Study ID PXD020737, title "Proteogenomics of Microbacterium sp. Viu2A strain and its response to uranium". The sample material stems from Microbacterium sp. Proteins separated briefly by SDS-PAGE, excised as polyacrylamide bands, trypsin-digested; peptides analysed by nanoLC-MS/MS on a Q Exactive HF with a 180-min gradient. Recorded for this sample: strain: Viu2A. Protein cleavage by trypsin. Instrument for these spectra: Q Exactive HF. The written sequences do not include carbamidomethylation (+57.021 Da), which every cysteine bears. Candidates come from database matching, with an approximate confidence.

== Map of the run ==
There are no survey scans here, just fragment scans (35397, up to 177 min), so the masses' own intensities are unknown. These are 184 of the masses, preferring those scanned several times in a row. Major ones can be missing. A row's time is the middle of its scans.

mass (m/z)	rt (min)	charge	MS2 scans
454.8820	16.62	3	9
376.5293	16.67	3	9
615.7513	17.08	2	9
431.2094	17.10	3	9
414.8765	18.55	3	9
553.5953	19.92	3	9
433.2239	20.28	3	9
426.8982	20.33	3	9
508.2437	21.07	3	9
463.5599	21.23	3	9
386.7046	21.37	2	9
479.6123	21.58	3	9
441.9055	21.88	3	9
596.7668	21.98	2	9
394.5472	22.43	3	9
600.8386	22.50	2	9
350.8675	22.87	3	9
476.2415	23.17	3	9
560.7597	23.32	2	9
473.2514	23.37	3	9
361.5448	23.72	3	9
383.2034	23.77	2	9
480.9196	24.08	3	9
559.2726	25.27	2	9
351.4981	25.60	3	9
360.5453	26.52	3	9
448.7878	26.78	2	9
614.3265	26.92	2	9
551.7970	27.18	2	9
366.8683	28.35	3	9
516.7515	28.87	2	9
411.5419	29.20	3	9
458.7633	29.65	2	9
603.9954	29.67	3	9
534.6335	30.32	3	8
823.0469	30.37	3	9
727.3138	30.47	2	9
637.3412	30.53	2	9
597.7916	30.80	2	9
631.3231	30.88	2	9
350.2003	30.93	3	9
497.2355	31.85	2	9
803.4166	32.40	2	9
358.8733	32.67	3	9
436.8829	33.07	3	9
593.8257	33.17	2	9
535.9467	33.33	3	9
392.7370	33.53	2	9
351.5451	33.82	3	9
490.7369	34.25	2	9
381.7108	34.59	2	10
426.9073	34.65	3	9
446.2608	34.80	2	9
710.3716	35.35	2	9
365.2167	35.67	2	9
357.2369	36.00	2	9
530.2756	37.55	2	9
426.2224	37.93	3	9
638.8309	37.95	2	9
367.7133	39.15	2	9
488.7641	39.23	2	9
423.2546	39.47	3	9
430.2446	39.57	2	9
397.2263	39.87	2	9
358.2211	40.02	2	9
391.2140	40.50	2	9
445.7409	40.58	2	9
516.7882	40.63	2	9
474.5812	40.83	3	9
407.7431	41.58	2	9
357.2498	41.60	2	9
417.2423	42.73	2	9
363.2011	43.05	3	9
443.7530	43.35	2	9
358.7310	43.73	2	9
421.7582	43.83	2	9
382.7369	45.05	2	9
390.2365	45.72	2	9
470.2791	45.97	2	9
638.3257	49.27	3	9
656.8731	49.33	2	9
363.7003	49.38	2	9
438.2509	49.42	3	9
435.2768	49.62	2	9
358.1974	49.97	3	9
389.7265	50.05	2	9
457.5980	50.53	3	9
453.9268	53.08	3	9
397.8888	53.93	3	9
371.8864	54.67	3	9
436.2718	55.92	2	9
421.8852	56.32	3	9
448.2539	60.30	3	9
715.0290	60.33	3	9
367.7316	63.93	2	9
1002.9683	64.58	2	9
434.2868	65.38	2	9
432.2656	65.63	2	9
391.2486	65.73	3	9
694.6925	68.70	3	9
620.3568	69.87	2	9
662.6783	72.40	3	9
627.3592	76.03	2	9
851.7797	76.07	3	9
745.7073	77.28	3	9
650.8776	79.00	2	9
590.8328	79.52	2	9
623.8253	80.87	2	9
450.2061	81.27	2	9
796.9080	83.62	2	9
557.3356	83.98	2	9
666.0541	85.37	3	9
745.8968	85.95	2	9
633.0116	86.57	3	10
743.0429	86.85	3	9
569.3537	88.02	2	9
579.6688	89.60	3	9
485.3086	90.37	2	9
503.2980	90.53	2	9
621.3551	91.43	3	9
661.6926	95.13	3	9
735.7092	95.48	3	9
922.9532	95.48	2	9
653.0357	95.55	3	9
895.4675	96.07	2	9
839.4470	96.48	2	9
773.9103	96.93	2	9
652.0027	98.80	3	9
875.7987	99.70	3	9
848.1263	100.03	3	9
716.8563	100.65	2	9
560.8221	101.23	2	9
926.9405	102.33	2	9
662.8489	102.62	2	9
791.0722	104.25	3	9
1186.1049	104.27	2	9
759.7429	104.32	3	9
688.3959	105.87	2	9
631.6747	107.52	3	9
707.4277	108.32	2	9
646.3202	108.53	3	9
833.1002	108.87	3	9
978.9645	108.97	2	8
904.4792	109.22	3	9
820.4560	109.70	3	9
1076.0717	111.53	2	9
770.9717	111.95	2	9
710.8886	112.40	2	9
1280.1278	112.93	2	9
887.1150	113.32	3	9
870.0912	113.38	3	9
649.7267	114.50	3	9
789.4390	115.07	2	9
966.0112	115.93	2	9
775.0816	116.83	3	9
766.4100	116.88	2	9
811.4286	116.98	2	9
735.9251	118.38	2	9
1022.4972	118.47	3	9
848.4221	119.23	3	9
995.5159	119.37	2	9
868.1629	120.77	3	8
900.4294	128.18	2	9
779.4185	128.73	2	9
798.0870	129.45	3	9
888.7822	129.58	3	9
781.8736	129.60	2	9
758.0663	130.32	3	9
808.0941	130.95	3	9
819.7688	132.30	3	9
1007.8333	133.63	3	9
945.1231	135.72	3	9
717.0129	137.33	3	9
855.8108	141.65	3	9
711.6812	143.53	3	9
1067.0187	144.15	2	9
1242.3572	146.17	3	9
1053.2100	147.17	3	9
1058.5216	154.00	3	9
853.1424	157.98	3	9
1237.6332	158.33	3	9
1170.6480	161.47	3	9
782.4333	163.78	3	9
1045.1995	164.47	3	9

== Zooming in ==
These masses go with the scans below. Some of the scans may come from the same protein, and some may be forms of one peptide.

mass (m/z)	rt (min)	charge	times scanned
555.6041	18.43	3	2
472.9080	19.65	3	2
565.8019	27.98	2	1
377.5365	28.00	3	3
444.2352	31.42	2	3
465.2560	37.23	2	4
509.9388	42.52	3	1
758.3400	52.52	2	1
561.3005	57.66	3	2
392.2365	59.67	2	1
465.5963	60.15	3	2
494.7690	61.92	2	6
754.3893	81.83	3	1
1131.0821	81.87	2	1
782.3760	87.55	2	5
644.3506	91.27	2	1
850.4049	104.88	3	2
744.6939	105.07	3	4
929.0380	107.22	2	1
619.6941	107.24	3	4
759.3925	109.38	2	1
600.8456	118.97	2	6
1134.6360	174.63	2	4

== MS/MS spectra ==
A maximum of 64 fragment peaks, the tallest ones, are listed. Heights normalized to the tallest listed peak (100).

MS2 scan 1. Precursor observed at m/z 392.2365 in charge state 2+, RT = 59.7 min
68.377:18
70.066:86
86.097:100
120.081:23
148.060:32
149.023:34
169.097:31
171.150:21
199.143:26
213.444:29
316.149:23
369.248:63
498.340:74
What it could be: {"VVVAVPAE": "90%"}
Peaks accounted for:
68.377:18 "none"
70.066:86 "imm P"
86.097:100 "none"
120.081:23 "none"
148.060:32 "y_1"
149.023:34 "none"
169.097:31 "internal-PA"
171.150:21 "a_2"
199.143:26 "b_2"
213.444:29 "none"
316.149:23 "y_3"
369.248:63 "b_4"
498.340:74 "none"

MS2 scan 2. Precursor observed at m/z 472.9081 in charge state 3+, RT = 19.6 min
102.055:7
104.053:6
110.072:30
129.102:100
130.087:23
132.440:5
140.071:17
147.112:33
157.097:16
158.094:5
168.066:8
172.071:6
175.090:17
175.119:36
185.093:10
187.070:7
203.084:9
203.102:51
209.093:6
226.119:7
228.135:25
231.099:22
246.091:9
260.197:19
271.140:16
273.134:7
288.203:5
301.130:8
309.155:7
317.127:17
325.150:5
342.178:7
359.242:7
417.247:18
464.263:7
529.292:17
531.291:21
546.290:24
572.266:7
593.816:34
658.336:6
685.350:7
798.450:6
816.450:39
What it could be: {"TEEQRQVEIER": "99%"}
Peaks accounted for:
102.055:7 "imm E"
104.053:6 "none"
110.072:30 "none"
129.102:100 "none"
130.087:23 "none"
132.440:5 "none"
140.071:17 "none"
147.112:33 "none"
157.097:16 "none"
158.094:5 "y_1-NH3"
168.066:8 "none"
172.071:6 "none"
175.090:17 "none"
175.119:36 "y_1"
185.093:10 "none"
187.070:7 "none"
203.084:9 "none"
203.102:51 "a_2"
209.093:6 "none"
226.119:7 "none"
228.135:25 "none"
231.099:22 "b_2"
246.091:9 "none"
260.197:19 "none"
271.140:16 "none"
273.134:7 "none"
288.203:5 "none"
301.130:8 "none"
309.155:7 "none"
317.127:17 "none"
325.150:5 "none"
342.178:7 "none"
359.242:7 "none"
417.247:18 "y_3"
464.263:7 "none"
529.292:17 "y_8++"
531.291:21 "none"
546.290:24 "y_4"
572.266:7 "none"
593.816:34 "y_9++"
658.336:6 "y_10++"
685.350:7 "none"
798.450:6 "none"
816.450:39 "none"

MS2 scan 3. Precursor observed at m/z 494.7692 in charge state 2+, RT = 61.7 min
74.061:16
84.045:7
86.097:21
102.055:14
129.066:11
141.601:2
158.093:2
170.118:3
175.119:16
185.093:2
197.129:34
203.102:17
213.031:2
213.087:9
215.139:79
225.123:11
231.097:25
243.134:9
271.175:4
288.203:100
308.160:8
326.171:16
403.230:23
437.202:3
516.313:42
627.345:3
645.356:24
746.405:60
What it could be: {"EITELDLR": "99%"}
Peaks accounted for:
74.061:16 "imm T"
84.045:7 "imm E-H2O"
86.097:21 "imm L/I"
102.055:14 "a_1"
129.066:11 "none"
141.601:2 "none"
158.093:2 "y_1-NH3"
170.118:3 "none"
175.119:16 "y_1"
185.093:2 "none"
197.129:34 "none"
203.102:17 "internal-TE-CO"
213.031:2 "none"
213.087:9 "internal-TE-H2O"
215.139:79 "a_2"
225.123:11 "b_2-H2O"
231.097:25 "internal-TE"
243.134:9 "b_2"
271.175:4 "y_2-NH3"
288.203:100 "y_2"
308.160:8 "none"
326.171:16 "b_3-H2O"
403.230:23 "y_3"
437.202:3 "none"
516.313:42 "y_4"
627.345:3 "y_5-H2O"
645.356:24 "y_5"
746.405:60 "y_6"

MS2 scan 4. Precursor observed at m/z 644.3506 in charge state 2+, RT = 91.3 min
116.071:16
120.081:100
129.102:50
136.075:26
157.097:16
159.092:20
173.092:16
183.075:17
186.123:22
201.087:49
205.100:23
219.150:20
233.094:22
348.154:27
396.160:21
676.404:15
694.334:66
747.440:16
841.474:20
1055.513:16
What it could be: {"EAFVGLLADAGKP": "90%"}
Peaks accounted for:
116.071:16 "y_1"
120.081:100 "imm F"
129.102:50 "internal-VG-CO"
136.075:26 "none"
157.097:16 "internal-VG"
159.092:20 "none"
173.092:16 "a_2"
183.075:17 "b_2-H2O"
186.123:22 "internal-GK"
201.087:49 "b_2"
205.100:23 "none"
219.150:20 "none"
233.094:22 "none"
348.154:27 "b_3"
396.160:21 "none"
676.404:15 "none"
694.334:66 "none"
747.440:16 "none"
841.474:20 "y_9"
1055.513:16 "none"

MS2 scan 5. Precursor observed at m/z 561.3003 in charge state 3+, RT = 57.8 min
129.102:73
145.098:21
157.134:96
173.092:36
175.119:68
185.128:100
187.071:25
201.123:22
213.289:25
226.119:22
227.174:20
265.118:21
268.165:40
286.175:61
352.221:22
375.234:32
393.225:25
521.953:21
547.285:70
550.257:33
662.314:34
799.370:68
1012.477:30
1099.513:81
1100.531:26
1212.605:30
What it could be: {"LATALLSGGVHDGDTVR": "99%"}
Peaks accounted for:
129.102:73 "none"
145.098:21 "internal-AT-CO"
157.134:96 "a_2"
173.092:36 "internal-AT"
175.119:68 "y_1"
185.128:100 "b_2"
187.071:25 "none"
201.123:22 "internal-LS"
213.289:25 "none"
226.119:22 "none"
227.174:20 "internal-LL"
265.118:21 "none"
268.165:40 "b_3-H2O"
286.175:61 "b_3"
352.221:22 "none"
375.234:32 "y_3"
393.225:25 "none"
521.953:21 "none"
547.285:70 "y_5"
550.257:33 "y_11++"
662.314:34 "y_6"
799.370:68 "y_7"
1012.477:30 "y_10"
1099.513:81 "y_11"
1100.531:26 "none"
1212.605:30 "y_12"

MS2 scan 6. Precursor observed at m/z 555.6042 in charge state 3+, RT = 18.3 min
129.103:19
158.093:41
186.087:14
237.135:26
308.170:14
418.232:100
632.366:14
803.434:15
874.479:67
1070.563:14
What it could be: {"NANSAHHDSVTLPSSK": "90%"}
Peaks accounted for:
129.103:19 "y_1-H2O"
158.093:41 "a_2"
186.087:14 "b_2"
237.135:26 "none"
308.170:14 "y_6-NH3++"
418.232:100 "y_4"
632.366:14 "y_6"
803.434:15 "none"
874.479:67 "none"
1070.563:14 "y_10"

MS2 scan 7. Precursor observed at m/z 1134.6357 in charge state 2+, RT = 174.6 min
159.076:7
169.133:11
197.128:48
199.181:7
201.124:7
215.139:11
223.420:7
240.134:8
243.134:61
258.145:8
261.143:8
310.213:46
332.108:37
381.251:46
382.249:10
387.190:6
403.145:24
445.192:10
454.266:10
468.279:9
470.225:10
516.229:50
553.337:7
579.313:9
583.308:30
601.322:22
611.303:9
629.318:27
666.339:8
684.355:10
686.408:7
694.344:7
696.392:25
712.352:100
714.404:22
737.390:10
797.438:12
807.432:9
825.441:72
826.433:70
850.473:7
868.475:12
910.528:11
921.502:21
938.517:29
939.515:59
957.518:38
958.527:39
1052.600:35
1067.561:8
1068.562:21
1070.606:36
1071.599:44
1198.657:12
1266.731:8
What it could be: {"LSGLETITAAIPVIASEDLIEI": "90%"}
Peaks accounted for:
159.076:7 "none"
169.133:11 "none"
197.128:48 "none"
199.181:7 "none"
201.124:7 "b_2"
215.139:11 "none"
223.420:7 "none"
240.134:8 "b_3-H2O"
243.134:61 "y_2-H2O"
258.145:8 "b_3"
261.143:8 "y_2"
310.213:46 "internal-IPV"
332.108:37 "internal-SED"
381.251:46 "internal-AIPV"
382.249:10 "none"
387.190:6 "internal-SGLE"
403.145:24 "internal-ASED"
445.192:10 "internal-SEDL"
454.266:10 "none"
468.279:9 "internal-PVIAS"
470.225:10 "none"
516.229:50 "none"
553.337:7 "none"
579.313:9 "none"
583.308:30 "b_6-H2O"
601.322:22 "b_6"
611.303:9 "none"
629.318:27 "none"
666.339:8 "none"
684.355:10 "none"
686.408:7 "a_7"
694.344:7 "none"
696.392:25 "b_7-H2O"
712.352:100 "none"
714.404:22 "b_7"
737.390:10 "none"
797.438:12 "b_8-H2O"
807.432:9 "none"
825.441:72 "none"
826.433:70 "none"
850.473:7 "none"
868.475:12 "b_9-H2O"
910.528:11 "none"
921.502:21 "none"
938.517:29 "none"
939.515:59 "b_10-H2O"
957.518:38 "b_10"
958.527:39 "b_10 M+1"
1052.600:35 "b_11-H2O"
1067.561:8 "none"
1068.562:21 "none"
1070.606:36 "b_11"
1071.599:44 "none"
1198.657:12 "y_11"
1266.731:8 "b_13"

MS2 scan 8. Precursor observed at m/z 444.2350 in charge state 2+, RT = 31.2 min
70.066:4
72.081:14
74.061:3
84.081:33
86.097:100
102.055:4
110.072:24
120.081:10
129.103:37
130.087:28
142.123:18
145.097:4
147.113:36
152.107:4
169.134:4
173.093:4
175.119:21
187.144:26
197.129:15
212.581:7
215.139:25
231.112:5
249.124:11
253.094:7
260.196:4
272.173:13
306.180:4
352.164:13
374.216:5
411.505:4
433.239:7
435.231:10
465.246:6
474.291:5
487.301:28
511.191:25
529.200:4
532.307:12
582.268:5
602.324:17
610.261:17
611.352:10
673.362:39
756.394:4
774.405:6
What it could be: {"EFHDVLK": "95%"}
Peaks accounted for:
70.066:4 "none"
72.081:14 "imm V"
74.061:3 "none"
84.081:33 "imm K-NH3"
86.097:100 "imm L/I"
102.055:4 "a_1"
110.072:24 "imm H"
120.081:10 "imm F"
129.103:37 "y_1-H2O"
130.087:28 "y_1-NH3"
142.123:18 "none"
145.097:4 "none"
147.113:36 "y_1"
152.107:4 "none"
169.134:4 "none"
173.093:4 "none"
175.119:21 "none"
187.144:26 "none"
197.129:15 "none"
212.581:7 "none"
215.139:25 "none"
231.112:5 "none"
249.124:11 "a_2"
253.094:7 "internal-HD"
260.196:4 "y_2"
272.173:13 "none"
306.180:4 "y_5++"
352.164:13 "internal-HDV"
374.216:5 "none"
411.505:4 "none"
433.239:7 "none"
435.231:10 "prec-H2O++"
465.246:6 "internal-HDVL"
474.291:5 "y_4"
487.301:28 "none"
511.191:25 "b_4-H2O"
529.200:4 "b_4"
532.307:12 "none"
582.268:5 "none"
602.324:17 "none"
610.261:17 "b_5-H2O"
611.352:10 "y_5"
673.362:39 "none"
756.394:4 "none"
774.405:6 "none"

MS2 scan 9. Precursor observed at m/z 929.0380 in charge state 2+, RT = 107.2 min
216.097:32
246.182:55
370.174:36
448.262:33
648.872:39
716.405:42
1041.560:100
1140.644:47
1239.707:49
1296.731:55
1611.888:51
What it could be: {"RPISVYPDLVVGLAMVK": "90%"}
Peaks accounted for:
216.097:32 "none"
246.182:55 "y_2"
370.174:36 "none"
448.262:33 "y_4"
648.872:39 "b_12++"
716.405:42 "b_6"
1041.560:100 "b_9"
1140.644:47 "b_10"
1239.707:49 "b_11"
1296.731:55 "b_12"
1611.888:51 "b_15"

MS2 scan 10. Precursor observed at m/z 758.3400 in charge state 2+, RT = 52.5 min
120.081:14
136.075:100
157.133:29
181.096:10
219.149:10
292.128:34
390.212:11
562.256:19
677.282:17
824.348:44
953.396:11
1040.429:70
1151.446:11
What it could be: {"ALYQSEFN(deam)GDQSR": "99%"}
Peaks accounted for:
120.081:14 "imm F"
136.075:100 "imm Y"
157.133:29 "a_2"
181.096:10 "none"
219.149:10 "none"
292.128:34 "internal-YQ"
390.212:11 "y_3"
562.256:19 "y_5"
677.282:17 "y_6"
824.348:44 "y_7"
953.396:11 "y_8"
1040.429:70 "y_9"
1151.446:11 "y_10-NH3"

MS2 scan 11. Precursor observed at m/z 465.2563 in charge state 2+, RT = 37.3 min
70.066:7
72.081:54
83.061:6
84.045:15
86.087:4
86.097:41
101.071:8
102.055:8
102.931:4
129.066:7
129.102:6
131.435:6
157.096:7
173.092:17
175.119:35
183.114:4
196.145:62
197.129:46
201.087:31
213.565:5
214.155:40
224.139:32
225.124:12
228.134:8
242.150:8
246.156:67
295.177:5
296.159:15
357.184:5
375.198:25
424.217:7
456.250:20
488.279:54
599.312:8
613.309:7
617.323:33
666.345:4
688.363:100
What it could be: {"QLAELEAR": "99%"}
Peaks accounted for:
70.066:7 "none"
72.081:54 "none"
83.061:6 "none"
84.045:15 "imm E-H2O"
86.087:4 "none"
86.097:41 "imm L/I"
101.071:8 "a_1"
102.055:8 "imm E"
102.931:4 "none"
129.066:7 "none"
129.102:6 "none"
131.435:6 "none"
157.096:7 "none"
173.092:17 "internal-AE-CO"
175.119:35 "y_1"
183.114:4 "none"
196.145:62 "none"
197.129:46 "none"
201.087:31 "internal-AE"
213.565:5 "none"
214.155:40 "a_2"
224.139:32 "b_2-H2O"
225.124:12 "b_2-NH3"
228.134:8 "none"
242.150:8 "b_2"
246.156:67 "y_2"
295.177:5 "b_3-H2O"
296.159:15 "b_3-NH3"
357.184:5 "y_3-H2O"
375.198:25 "y_3"
424.217:7 "b_4-H2O"
456.250:20 "prec-H2O++"
488.279:54 "y_4"
599.312:8 "y_5-H2O"
613.309:7 "none"
617.323:33 "y_5"
666.345:4 "b_6-H2O"
688.363:100 "y_6"

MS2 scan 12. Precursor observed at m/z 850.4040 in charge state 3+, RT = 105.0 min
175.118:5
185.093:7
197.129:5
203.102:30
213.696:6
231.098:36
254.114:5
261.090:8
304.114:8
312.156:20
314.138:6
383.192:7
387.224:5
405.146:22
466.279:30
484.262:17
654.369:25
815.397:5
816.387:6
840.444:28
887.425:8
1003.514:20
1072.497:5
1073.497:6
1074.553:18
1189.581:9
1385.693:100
What it could be: {"TETDSLGSMEIPVDAYWGIHTAR": "90%"}
Peaks accounted for:
175.118:5 "y_1"
185.093:7 "none"
197.129:5 "internal-PV"
203.102:30 "a_2"
213.696:6 "none"
231.098:36 "b_2"
254.114:5 "none"
261.090:8 "internal-ME"
304.114:8 "internal-TDS"
312.156:20 "internal-PVD"
314.138:6 "b_3-H2O"
383.192:7 "internal-PVDA"
387.224:5 "none"
405.146:22 "internal-GSME"
466.279:30 "none"
484.262:17 "y_4"
654.369:25 "y_6"
815.397:5 "none"
816.387:6 "none"
840.444:28 "y_7"
887.425:8 "none"
1003.514:20 "y_8"
1072.497:5 "none"
1073.497:6 "none"
1074.553:18 "y_9"
1189.581:9 "y_10"
1385.693:100 "y_12"

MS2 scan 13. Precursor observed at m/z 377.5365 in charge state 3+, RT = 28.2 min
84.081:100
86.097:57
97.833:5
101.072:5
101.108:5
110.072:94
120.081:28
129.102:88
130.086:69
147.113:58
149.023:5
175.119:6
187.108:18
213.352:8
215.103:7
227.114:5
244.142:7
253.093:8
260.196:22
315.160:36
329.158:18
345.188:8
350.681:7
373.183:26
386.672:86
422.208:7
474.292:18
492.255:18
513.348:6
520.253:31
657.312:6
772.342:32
Against scan 8, this peptide measures about 243.13 Da heavier. Shared peaks include that scan's y_1, y_2 and y_4. Moved by the same mass: scan 8's b_4 to 772.342 (b_6 here).
What it could be: {"SREFHDVLK": "99%"}
Peaks accounted for:
84.081:100 "imm K-NH3"
86.097:57 "imm L/I"
97.833:5 "none"
101.072:5 "none"
101.108:5 "imm K"
110.072:94 "imm H"
120.081:28 "imm F"
129.102:88 "y_1-H2O"
130.086:69 "y_1-NH3"
147.113:58 "y_1"
149.023:5 "none"
175.119:6 "none"
187.108:18 "internal-DV-CO"
213.352:8 "none"
215.103:7 "internal-DV"
227.114:5 "b_2-NH3"
244.142:7 "b_2"
253.093:8 "internal-HD"
260.196:22 "y_2"
315.160:36 "none"
329.158:18 "b_5++"
345.188:8 "a_3"
350.681:7 "none"
373.183:26 "b_3"
386.672:86 "b_6++"
422.208:7 "none"
474.292:18 "y_4"
492.255:18 "a_4"
513.348:6 "none"
520.253:31 "b_4"
657.312:6 "b_5"
772.342:32 "b_6"

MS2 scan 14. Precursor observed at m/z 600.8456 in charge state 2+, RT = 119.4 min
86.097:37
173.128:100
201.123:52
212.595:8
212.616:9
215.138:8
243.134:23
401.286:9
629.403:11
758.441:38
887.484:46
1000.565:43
What it could be: {"SLLEELDLLR": "99%"}
Peaks accounted for:
86.097:37 "imm L/I"
173.128:100 "a_2"
201.123:52 "b_2"
212.595:8 "none"
212.616:9 "none"
215.138:8 "internal-LE-CO"
243.134:23 "internal-LE"
401.286:9 "y_3"
629.403:11 "y_5"
758.441:38 "y_6"
887.484:46 "y_7"
1000.565:43 "y_8"

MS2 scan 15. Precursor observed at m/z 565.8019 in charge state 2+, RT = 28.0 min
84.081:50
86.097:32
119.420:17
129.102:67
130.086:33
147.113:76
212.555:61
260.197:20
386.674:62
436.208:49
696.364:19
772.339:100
Same neutral mass as scan 13, at another charge and at about the same time. Shared peaks include that scan's b_6, b_6++, y_1 and y_2.
What it could be: {"SREFHDVLK": "90%"}
Peaks accounted for:
84.081:50 "imm K-NH3"
86.097:32 "imm L/I"
119.420:17 "none"
129.102:67 "y_1-H2O"
130.086:33 "y_1-NH3"
147.113:76 "y_1"
212.555:61 "none"
260.197:20 "y_2"
386.674:62 "b_6++"
436.208:49 "b_7++"
696.364:19 "none"
772.339:100 "b_6"

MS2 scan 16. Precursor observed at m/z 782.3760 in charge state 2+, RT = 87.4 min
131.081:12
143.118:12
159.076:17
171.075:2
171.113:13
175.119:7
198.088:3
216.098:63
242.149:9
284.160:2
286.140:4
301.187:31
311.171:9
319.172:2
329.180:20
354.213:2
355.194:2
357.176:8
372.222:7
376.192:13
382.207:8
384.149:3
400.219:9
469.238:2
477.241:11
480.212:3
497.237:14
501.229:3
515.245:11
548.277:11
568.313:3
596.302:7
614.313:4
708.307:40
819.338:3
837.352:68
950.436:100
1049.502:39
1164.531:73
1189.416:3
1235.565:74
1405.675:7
What it could be: {"SAGLADVLECATGGSR": "99%"}
Peaks accounted for:
131.081:12 "a_2"
143.118:12 "internal-GL-CO"
159.076:17 "b_2"
171.075:2 "none"
171.113:13 "internal-GL"
175.119:7 "y_1"
198.088:3 "b_3-H2O"
216.098:63 "b_3"
242.149:9 "internal-AGL"
284.160:2 "none"
286.140:4 "internal-ADV"
301.187:31 "a_4"
311.171:9 "b_4-H2O"
319.172:2 "y_3"
329.180:20 "b_4"
354.213:2 "none"
355.194:2 "none"
357.176:8 "internal-GLAD"
372.222:7 "a_5"
376.192:13 "y_4"
382.207:8 "b_5-H2O"
384.149:3 "none"
400.219:9 "b_5"
469.238:2 "none"
477.241:11 "y_5"
480.212:3 "none"
497.237:14 "b_6-H2O"
501.229:3 "none"
515.245:11 "b_6"
548.277:11 "y_6"
568.313:3 "none"
596.302:7 "b_7-H2O"
614.313:4 "b_7"
708.307:40 "y_7"
819.338:3 "y_8-H2O"
837.352:68 "y_8"
950.436:100 "y_9"
1049.502:39 "y_10"
1164.531:73 "y_11"
1189.416:3 "none"
1235.565:74 "y_12"
1405.675:7 "y_14"

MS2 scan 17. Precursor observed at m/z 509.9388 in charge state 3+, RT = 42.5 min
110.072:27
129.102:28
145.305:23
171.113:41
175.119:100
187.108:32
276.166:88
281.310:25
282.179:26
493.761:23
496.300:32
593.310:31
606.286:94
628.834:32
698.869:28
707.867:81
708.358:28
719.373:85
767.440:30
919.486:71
What it could be: {"IGTASDRSPFALHR": "90%"}
Peaks accounted for:
110.072:27 "imm H"
129.102:28 "none"
145.305:23 "none"
171.113:41 "b_2"
175.119:100 "y_1"
187.108:32 "none"
276.166:88 "none"
281.310:25 "none"
282.179:26 "none"
493.761:23 "none"
496.300:32 "y_4"
593.310:31 "y_10++"
606.286:94 "none"
628.834:32 "y_11++"
698.869:28 "none"
707.867:81 "y_13++"
708.358:28 "none"
719.373:85 "none"
767.440:30 "none"
919.486:71 "none"

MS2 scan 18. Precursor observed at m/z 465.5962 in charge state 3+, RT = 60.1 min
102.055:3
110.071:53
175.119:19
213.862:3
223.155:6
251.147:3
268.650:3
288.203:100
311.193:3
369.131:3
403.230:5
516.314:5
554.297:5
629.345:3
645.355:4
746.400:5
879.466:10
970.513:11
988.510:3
Against scan 3, the neutral mass is about 406.24 Da heavier. Recurring here: scan 3's y_1, y_2, y_3, y_4, y_5 and y_6.
What it could be: {"HLREITELDLR": "99%"}
Peaks accounted for:
102.055:3 "imm E"
110.071:53 "imm H"
175.119:19 "y_1"
213.862:3 "none"
223.155:6 "a_2"
251.147:3 "b_2"
268.650:3 "b_4++"
288.203:100 "y_2"
311.193:3 "none"
369.131:3 "none"
403.230:5 "y_3"
516.314:5 "y_4"
554.297:5 "b_9++"
629.345:3 "none"
645.355:4 "y_5"
746.400:5 "y_6"
879.466:10 "b_7"
970.513:11 "y_8-H2O"
988.510:3 "none"

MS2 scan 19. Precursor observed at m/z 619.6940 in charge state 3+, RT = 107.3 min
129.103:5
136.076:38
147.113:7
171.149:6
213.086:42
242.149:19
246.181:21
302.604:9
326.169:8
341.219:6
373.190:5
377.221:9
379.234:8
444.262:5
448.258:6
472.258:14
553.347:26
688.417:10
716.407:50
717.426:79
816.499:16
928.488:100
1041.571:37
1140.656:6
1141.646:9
Same neutral mass as scan 9, at another charge and at about the same time. Shared peaks include that scan's b_6, b_9, y_2 and y_4.
What it could be: {"RPISVYPDLVVGLAMVK": "99%"}
Peaks accounted for:
129.103:5 "y_1-H2O"
136.076:38 "imm Y"
147.113:7 "y_1"
171.149:6 "none"
213.086:42 "internal-PD"
242.149:19 "internal-GLA"
246.181:21 "y_2"
302.604:9 "none"
326.169:8 "internal-PDL"
341.219:6 "internal-VGLA"
373.190:5 "internal-GLAM"
377.221:9 "y_3"
379.234:8 "none"
444.262:5 "none"
448.258:6 "y_4"
472.258:14 "none"
553.347:26 "b_5"
688.417:10 "a_6"
716.407:50 "b_6"
717.426:79 "y_7"
816.499:16 "y_8"
928.488:100 "b_8"
1041.571:37 "b_9"
1140.656:6 "none"
1141.646:9 "none"

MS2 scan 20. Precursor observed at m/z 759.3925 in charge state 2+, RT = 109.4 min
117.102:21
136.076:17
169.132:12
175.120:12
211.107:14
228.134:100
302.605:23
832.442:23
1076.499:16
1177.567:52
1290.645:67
What it could be: {"VQLTEDAWTWLR": "90%"}
Peaks accounted for:
117.102:21 "none"
136.076:17 "none"
169.132:12 "none"
175.120:12 "y_1"
211.107:14 "b_2-NH3"
228.134:100 "b_2"
302.605:23 "none"
832.442:23 "y_6"
1076.499:16 "y_8"
1177.567:52 "y_9"
1290.645:67 "y_10"

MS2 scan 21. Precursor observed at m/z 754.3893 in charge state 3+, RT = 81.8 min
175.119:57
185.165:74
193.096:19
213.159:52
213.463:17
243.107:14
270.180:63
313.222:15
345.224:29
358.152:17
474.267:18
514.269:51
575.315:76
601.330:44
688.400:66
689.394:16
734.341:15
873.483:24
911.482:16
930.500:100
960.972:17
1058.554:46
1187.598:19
What it could be: {"LVGAPPGYVGYEQGGQLTEAVR": "99%"}
Peaks accounted for:
175.119:57 "y_1"
185.165:74 "a_2"
193.096:19 "none"
213.159:52 "b_2"
213.463:17 "none"
243.107:14 "internal-QGG"
270.180:63 "b_3"
313.222:15 "none"
345.224:29 "y_3"
358.152:17 "none"
474.267:18 "y_4"
514.269:51 "internal-PPGYV"
575.315:76 "y_5"
601.330:44 "none"
688.400:66 "y_6"
689.394:16 "none"
734.341:15 "none"
873.483:24 "y_8"
911.482:16 "b_10"
930.500:100 "y_9"
960.972:17 "y_18++"
1058.554:46 "y_10"
1187.598:19 "y_11"

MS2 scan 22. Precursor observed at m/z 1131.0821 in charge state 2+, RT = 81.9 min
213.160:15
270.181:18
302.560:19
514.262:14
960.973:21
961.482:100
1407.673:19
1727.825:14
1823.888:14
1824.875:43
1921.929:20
The same neutral mass as scan 21, at another charge and at about the same time. Shared peaks include that scan's b_2, b_3 and y_18++.
What it could be: {"LVGAPPGYVGYEQGGQLTEAVR": "60%"}
Peaks accounted for:
213.160:15 "b_2"
270.181:18 "b_3"
302.560:19 "none"
514.262:14 "internal-PPGYV"
960.973:21 "y_18++"
961.482:100 "none"
1407.673:19 "y_13"
1727.825:14 "none"
1823.888:14 "y_17"
1824.875:43 "none"
1921.929:20 "none"

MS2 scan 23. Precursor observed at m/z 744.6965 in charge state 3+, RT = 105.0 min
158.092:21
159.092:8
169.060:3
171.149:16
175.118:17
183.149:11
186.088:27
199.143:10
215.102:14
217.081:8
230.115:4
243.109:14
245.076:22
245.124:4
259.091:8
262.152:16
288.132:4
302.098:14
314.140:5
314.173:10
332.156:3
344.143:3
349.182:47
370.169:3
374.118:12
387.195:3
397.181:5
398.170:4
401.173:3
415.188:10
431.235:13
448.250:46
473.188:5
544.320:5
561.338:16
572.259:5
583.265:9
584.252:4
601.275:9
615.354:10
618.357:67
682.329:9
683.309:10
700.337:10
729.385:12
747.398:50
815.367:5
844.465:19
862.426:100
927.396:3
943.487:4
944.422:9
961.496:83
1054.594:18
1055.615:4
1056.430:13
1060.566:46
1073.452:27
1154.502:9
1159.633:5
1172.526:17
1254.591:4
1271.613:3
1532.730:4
What it could be: {"NAGATWVDEEVVVDEGLVSSR": "99%"}
Peaks accounted for:
158.092:21 "a_2"
159.092:8 "imm W"
169.060:3 "b_2-NH3"
171.149:16 "internal-VV-CO"
175.118:17 "y_1"
183.149:11 "none"
186.088:27 "b_2"
199.143:10 "internal-VV"
215.102:14 "internal-VD"
217.081:8 "internal-DE-CO"
230.115:4 "internal-GAT"
243.109:14 "b_3"
245.076:22 "internal-DE"
245.124:4 "y_2-NH3"
259.091:8 "internal-EE"
262.152:16 "y_2"
288.132:4 "internal-TW"
302.098:14 "internal-DEG"
314.140:5 "b_4"
314.173:10 "internal-VVD"
332.156:3 "y_3-NH3"
344.143:3 "internal-VDE"
349.182:47 "y_3"
370.169:3 "none"
374.118:12 "internal-DEE"
387.195:3 "none"
397.181:5 "b_5-H2O"
398.170:4 "b_5-NH3"
401.173:3 "none"
415.188:10 "b_5"
431.235:13 "none"
448.250:46 "y_4"
473.188:5 "internal-VDEE"
544.320:5 "none"
561.338:16 "y_5"
572.259:5 "none"
583.265:9 "b_6-H2O"
584.252:4 "b_6-NH3"
601.275:9 "b_6"
615.354:10 "none"
618.357:67 "y_6"
682.329:9 "b_7-H2O"
683.309:10 "b_7-NH3"
700.337:10 "b_7"
729.385:12 "y_7-H2O"
747.398:50 "y_7"
815.367:5 "b_8"
844.465:19 "none"
862.426:100 "y_8"
927.396:3 "b_9-NH3"
943.487:4 "y_9-H2O"
944.422:9 "b_9"
961.496:83 "y_9"
1054.594:18 "none"
1055.615:4 "none"
1056.430:13 "b_10-NH3"
1060.566:46 "y_10"
1073.452:27 "b_10"
1154.502:9 "b_11-H2O"
1159.633:5 "y_11"
1172.526:17 "b_11"
1254.591:4 "none"
1271.613:3 "none"
1532.730:4 "y_14"

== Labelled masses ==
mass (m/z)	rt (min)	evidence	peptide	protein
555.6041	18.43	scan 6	NANSAHHDSVTLPSSK	rpsH
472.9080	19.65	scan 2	TEEQRQVEIER	grpE
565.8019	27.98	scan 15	SREFHDVLK	aspA
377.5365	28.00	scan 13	SREFHDVLK	aspA
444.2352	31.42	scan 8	EFHDVLK	aspA
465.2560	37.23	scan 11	QLAELEAR	AAA domain-containing protein (A0AAD3ZYJ2)
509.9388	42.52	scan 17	IGTASDRSPFALHR	Asparaginase (A0AAJ5SJS5)
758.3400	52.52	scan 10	ALYQSEFN(deam)GDQSR	Uncharacterized protein (A0ACD4BBW7)
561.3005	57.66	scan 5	LATALLSGGVHDGDTVR	AAA domain-containing protein (A0AAD3ZYJ2)
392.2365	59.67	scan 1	VVVAVPAE	grpE
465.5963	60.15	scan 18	HLREITELDLR	aspA
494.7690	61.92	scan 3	EITELDLR	aspA
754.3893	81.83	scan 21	LVGAPPGYVGYEQGGQLTEAVR	AAA domain-containing protein (A0AAD3ZYJ2)
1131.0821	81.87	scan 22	LVGAPPGYVGYEQGGQLTEAVR (uncertain)	AAA domain-containing protein (A0AAD3ZYJ2), if the peptide is right
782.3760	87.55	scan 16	SAGLADVLECATGGSR	Uncharacterized protein (A0ACD4BBW7)
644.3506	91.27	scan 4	EAFVGLLADAGKP	Glycosyltransferase (A0AAJ5SHE8)
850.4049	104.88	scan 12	TETDSLGSMEIPVDAYWGIHTAR	aspA
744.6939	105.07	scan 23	NAGATWVDEEVVVDEGLVSSR	Type 1 glutamine amidotransferase (A0ACD4B430)
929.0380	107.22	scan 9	RPISVYPDLVVGLAMVK	aspA
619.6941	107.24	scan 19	RPISVYPDLVVGLAMVK	aspA
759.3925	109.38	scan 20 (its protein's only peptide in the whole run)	VQLTEDAWTWLR	Uncharacterized protein (A0A4Y4B6Q4) (rests on one peptide)
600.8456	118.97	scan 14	SLLEELDLLR	aspA
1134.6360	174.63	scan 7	LSGLETITAAIPVIASEDLIEI	aspA

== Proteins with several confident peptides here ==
- Scans 1 and 2: 2 peptides of Protein GrpE (grpE, A0AAJ5VAQ6, Microbacterium maritypicum). These scans cover residues 102-112 and 210-217 of its 217 residues.
- Scans 3, 7, 8, 9, 12, 13, 14, 15, 18 and 19: 8 peptides of Aspartate ammonia-lyase (aspA, A0A4Y4B858, Microbacterium maritypicum). These scans cover residues 11-33, 43-59, 165-174, 181-189, 255-265 and 465-486 of its 486 residues.
- Scans 5, 11 and 21: 3 peptides of AAA domain-containing protein (F6W70_00990, A0AAD3ZYJ2, Microbacterium maritypicum). These scans cover residues 310-317, 505-526 and 686-702 of its 735 residues. Scan 22 may belong here too.
- Scans 10 and 16: 2 peptides of Uncharacterized protein (NMQ05_09175, A0ACD4BBW7, Microbacterium maritypicum). These scans cover residues 101-113 and 124-139 of its 303 residues.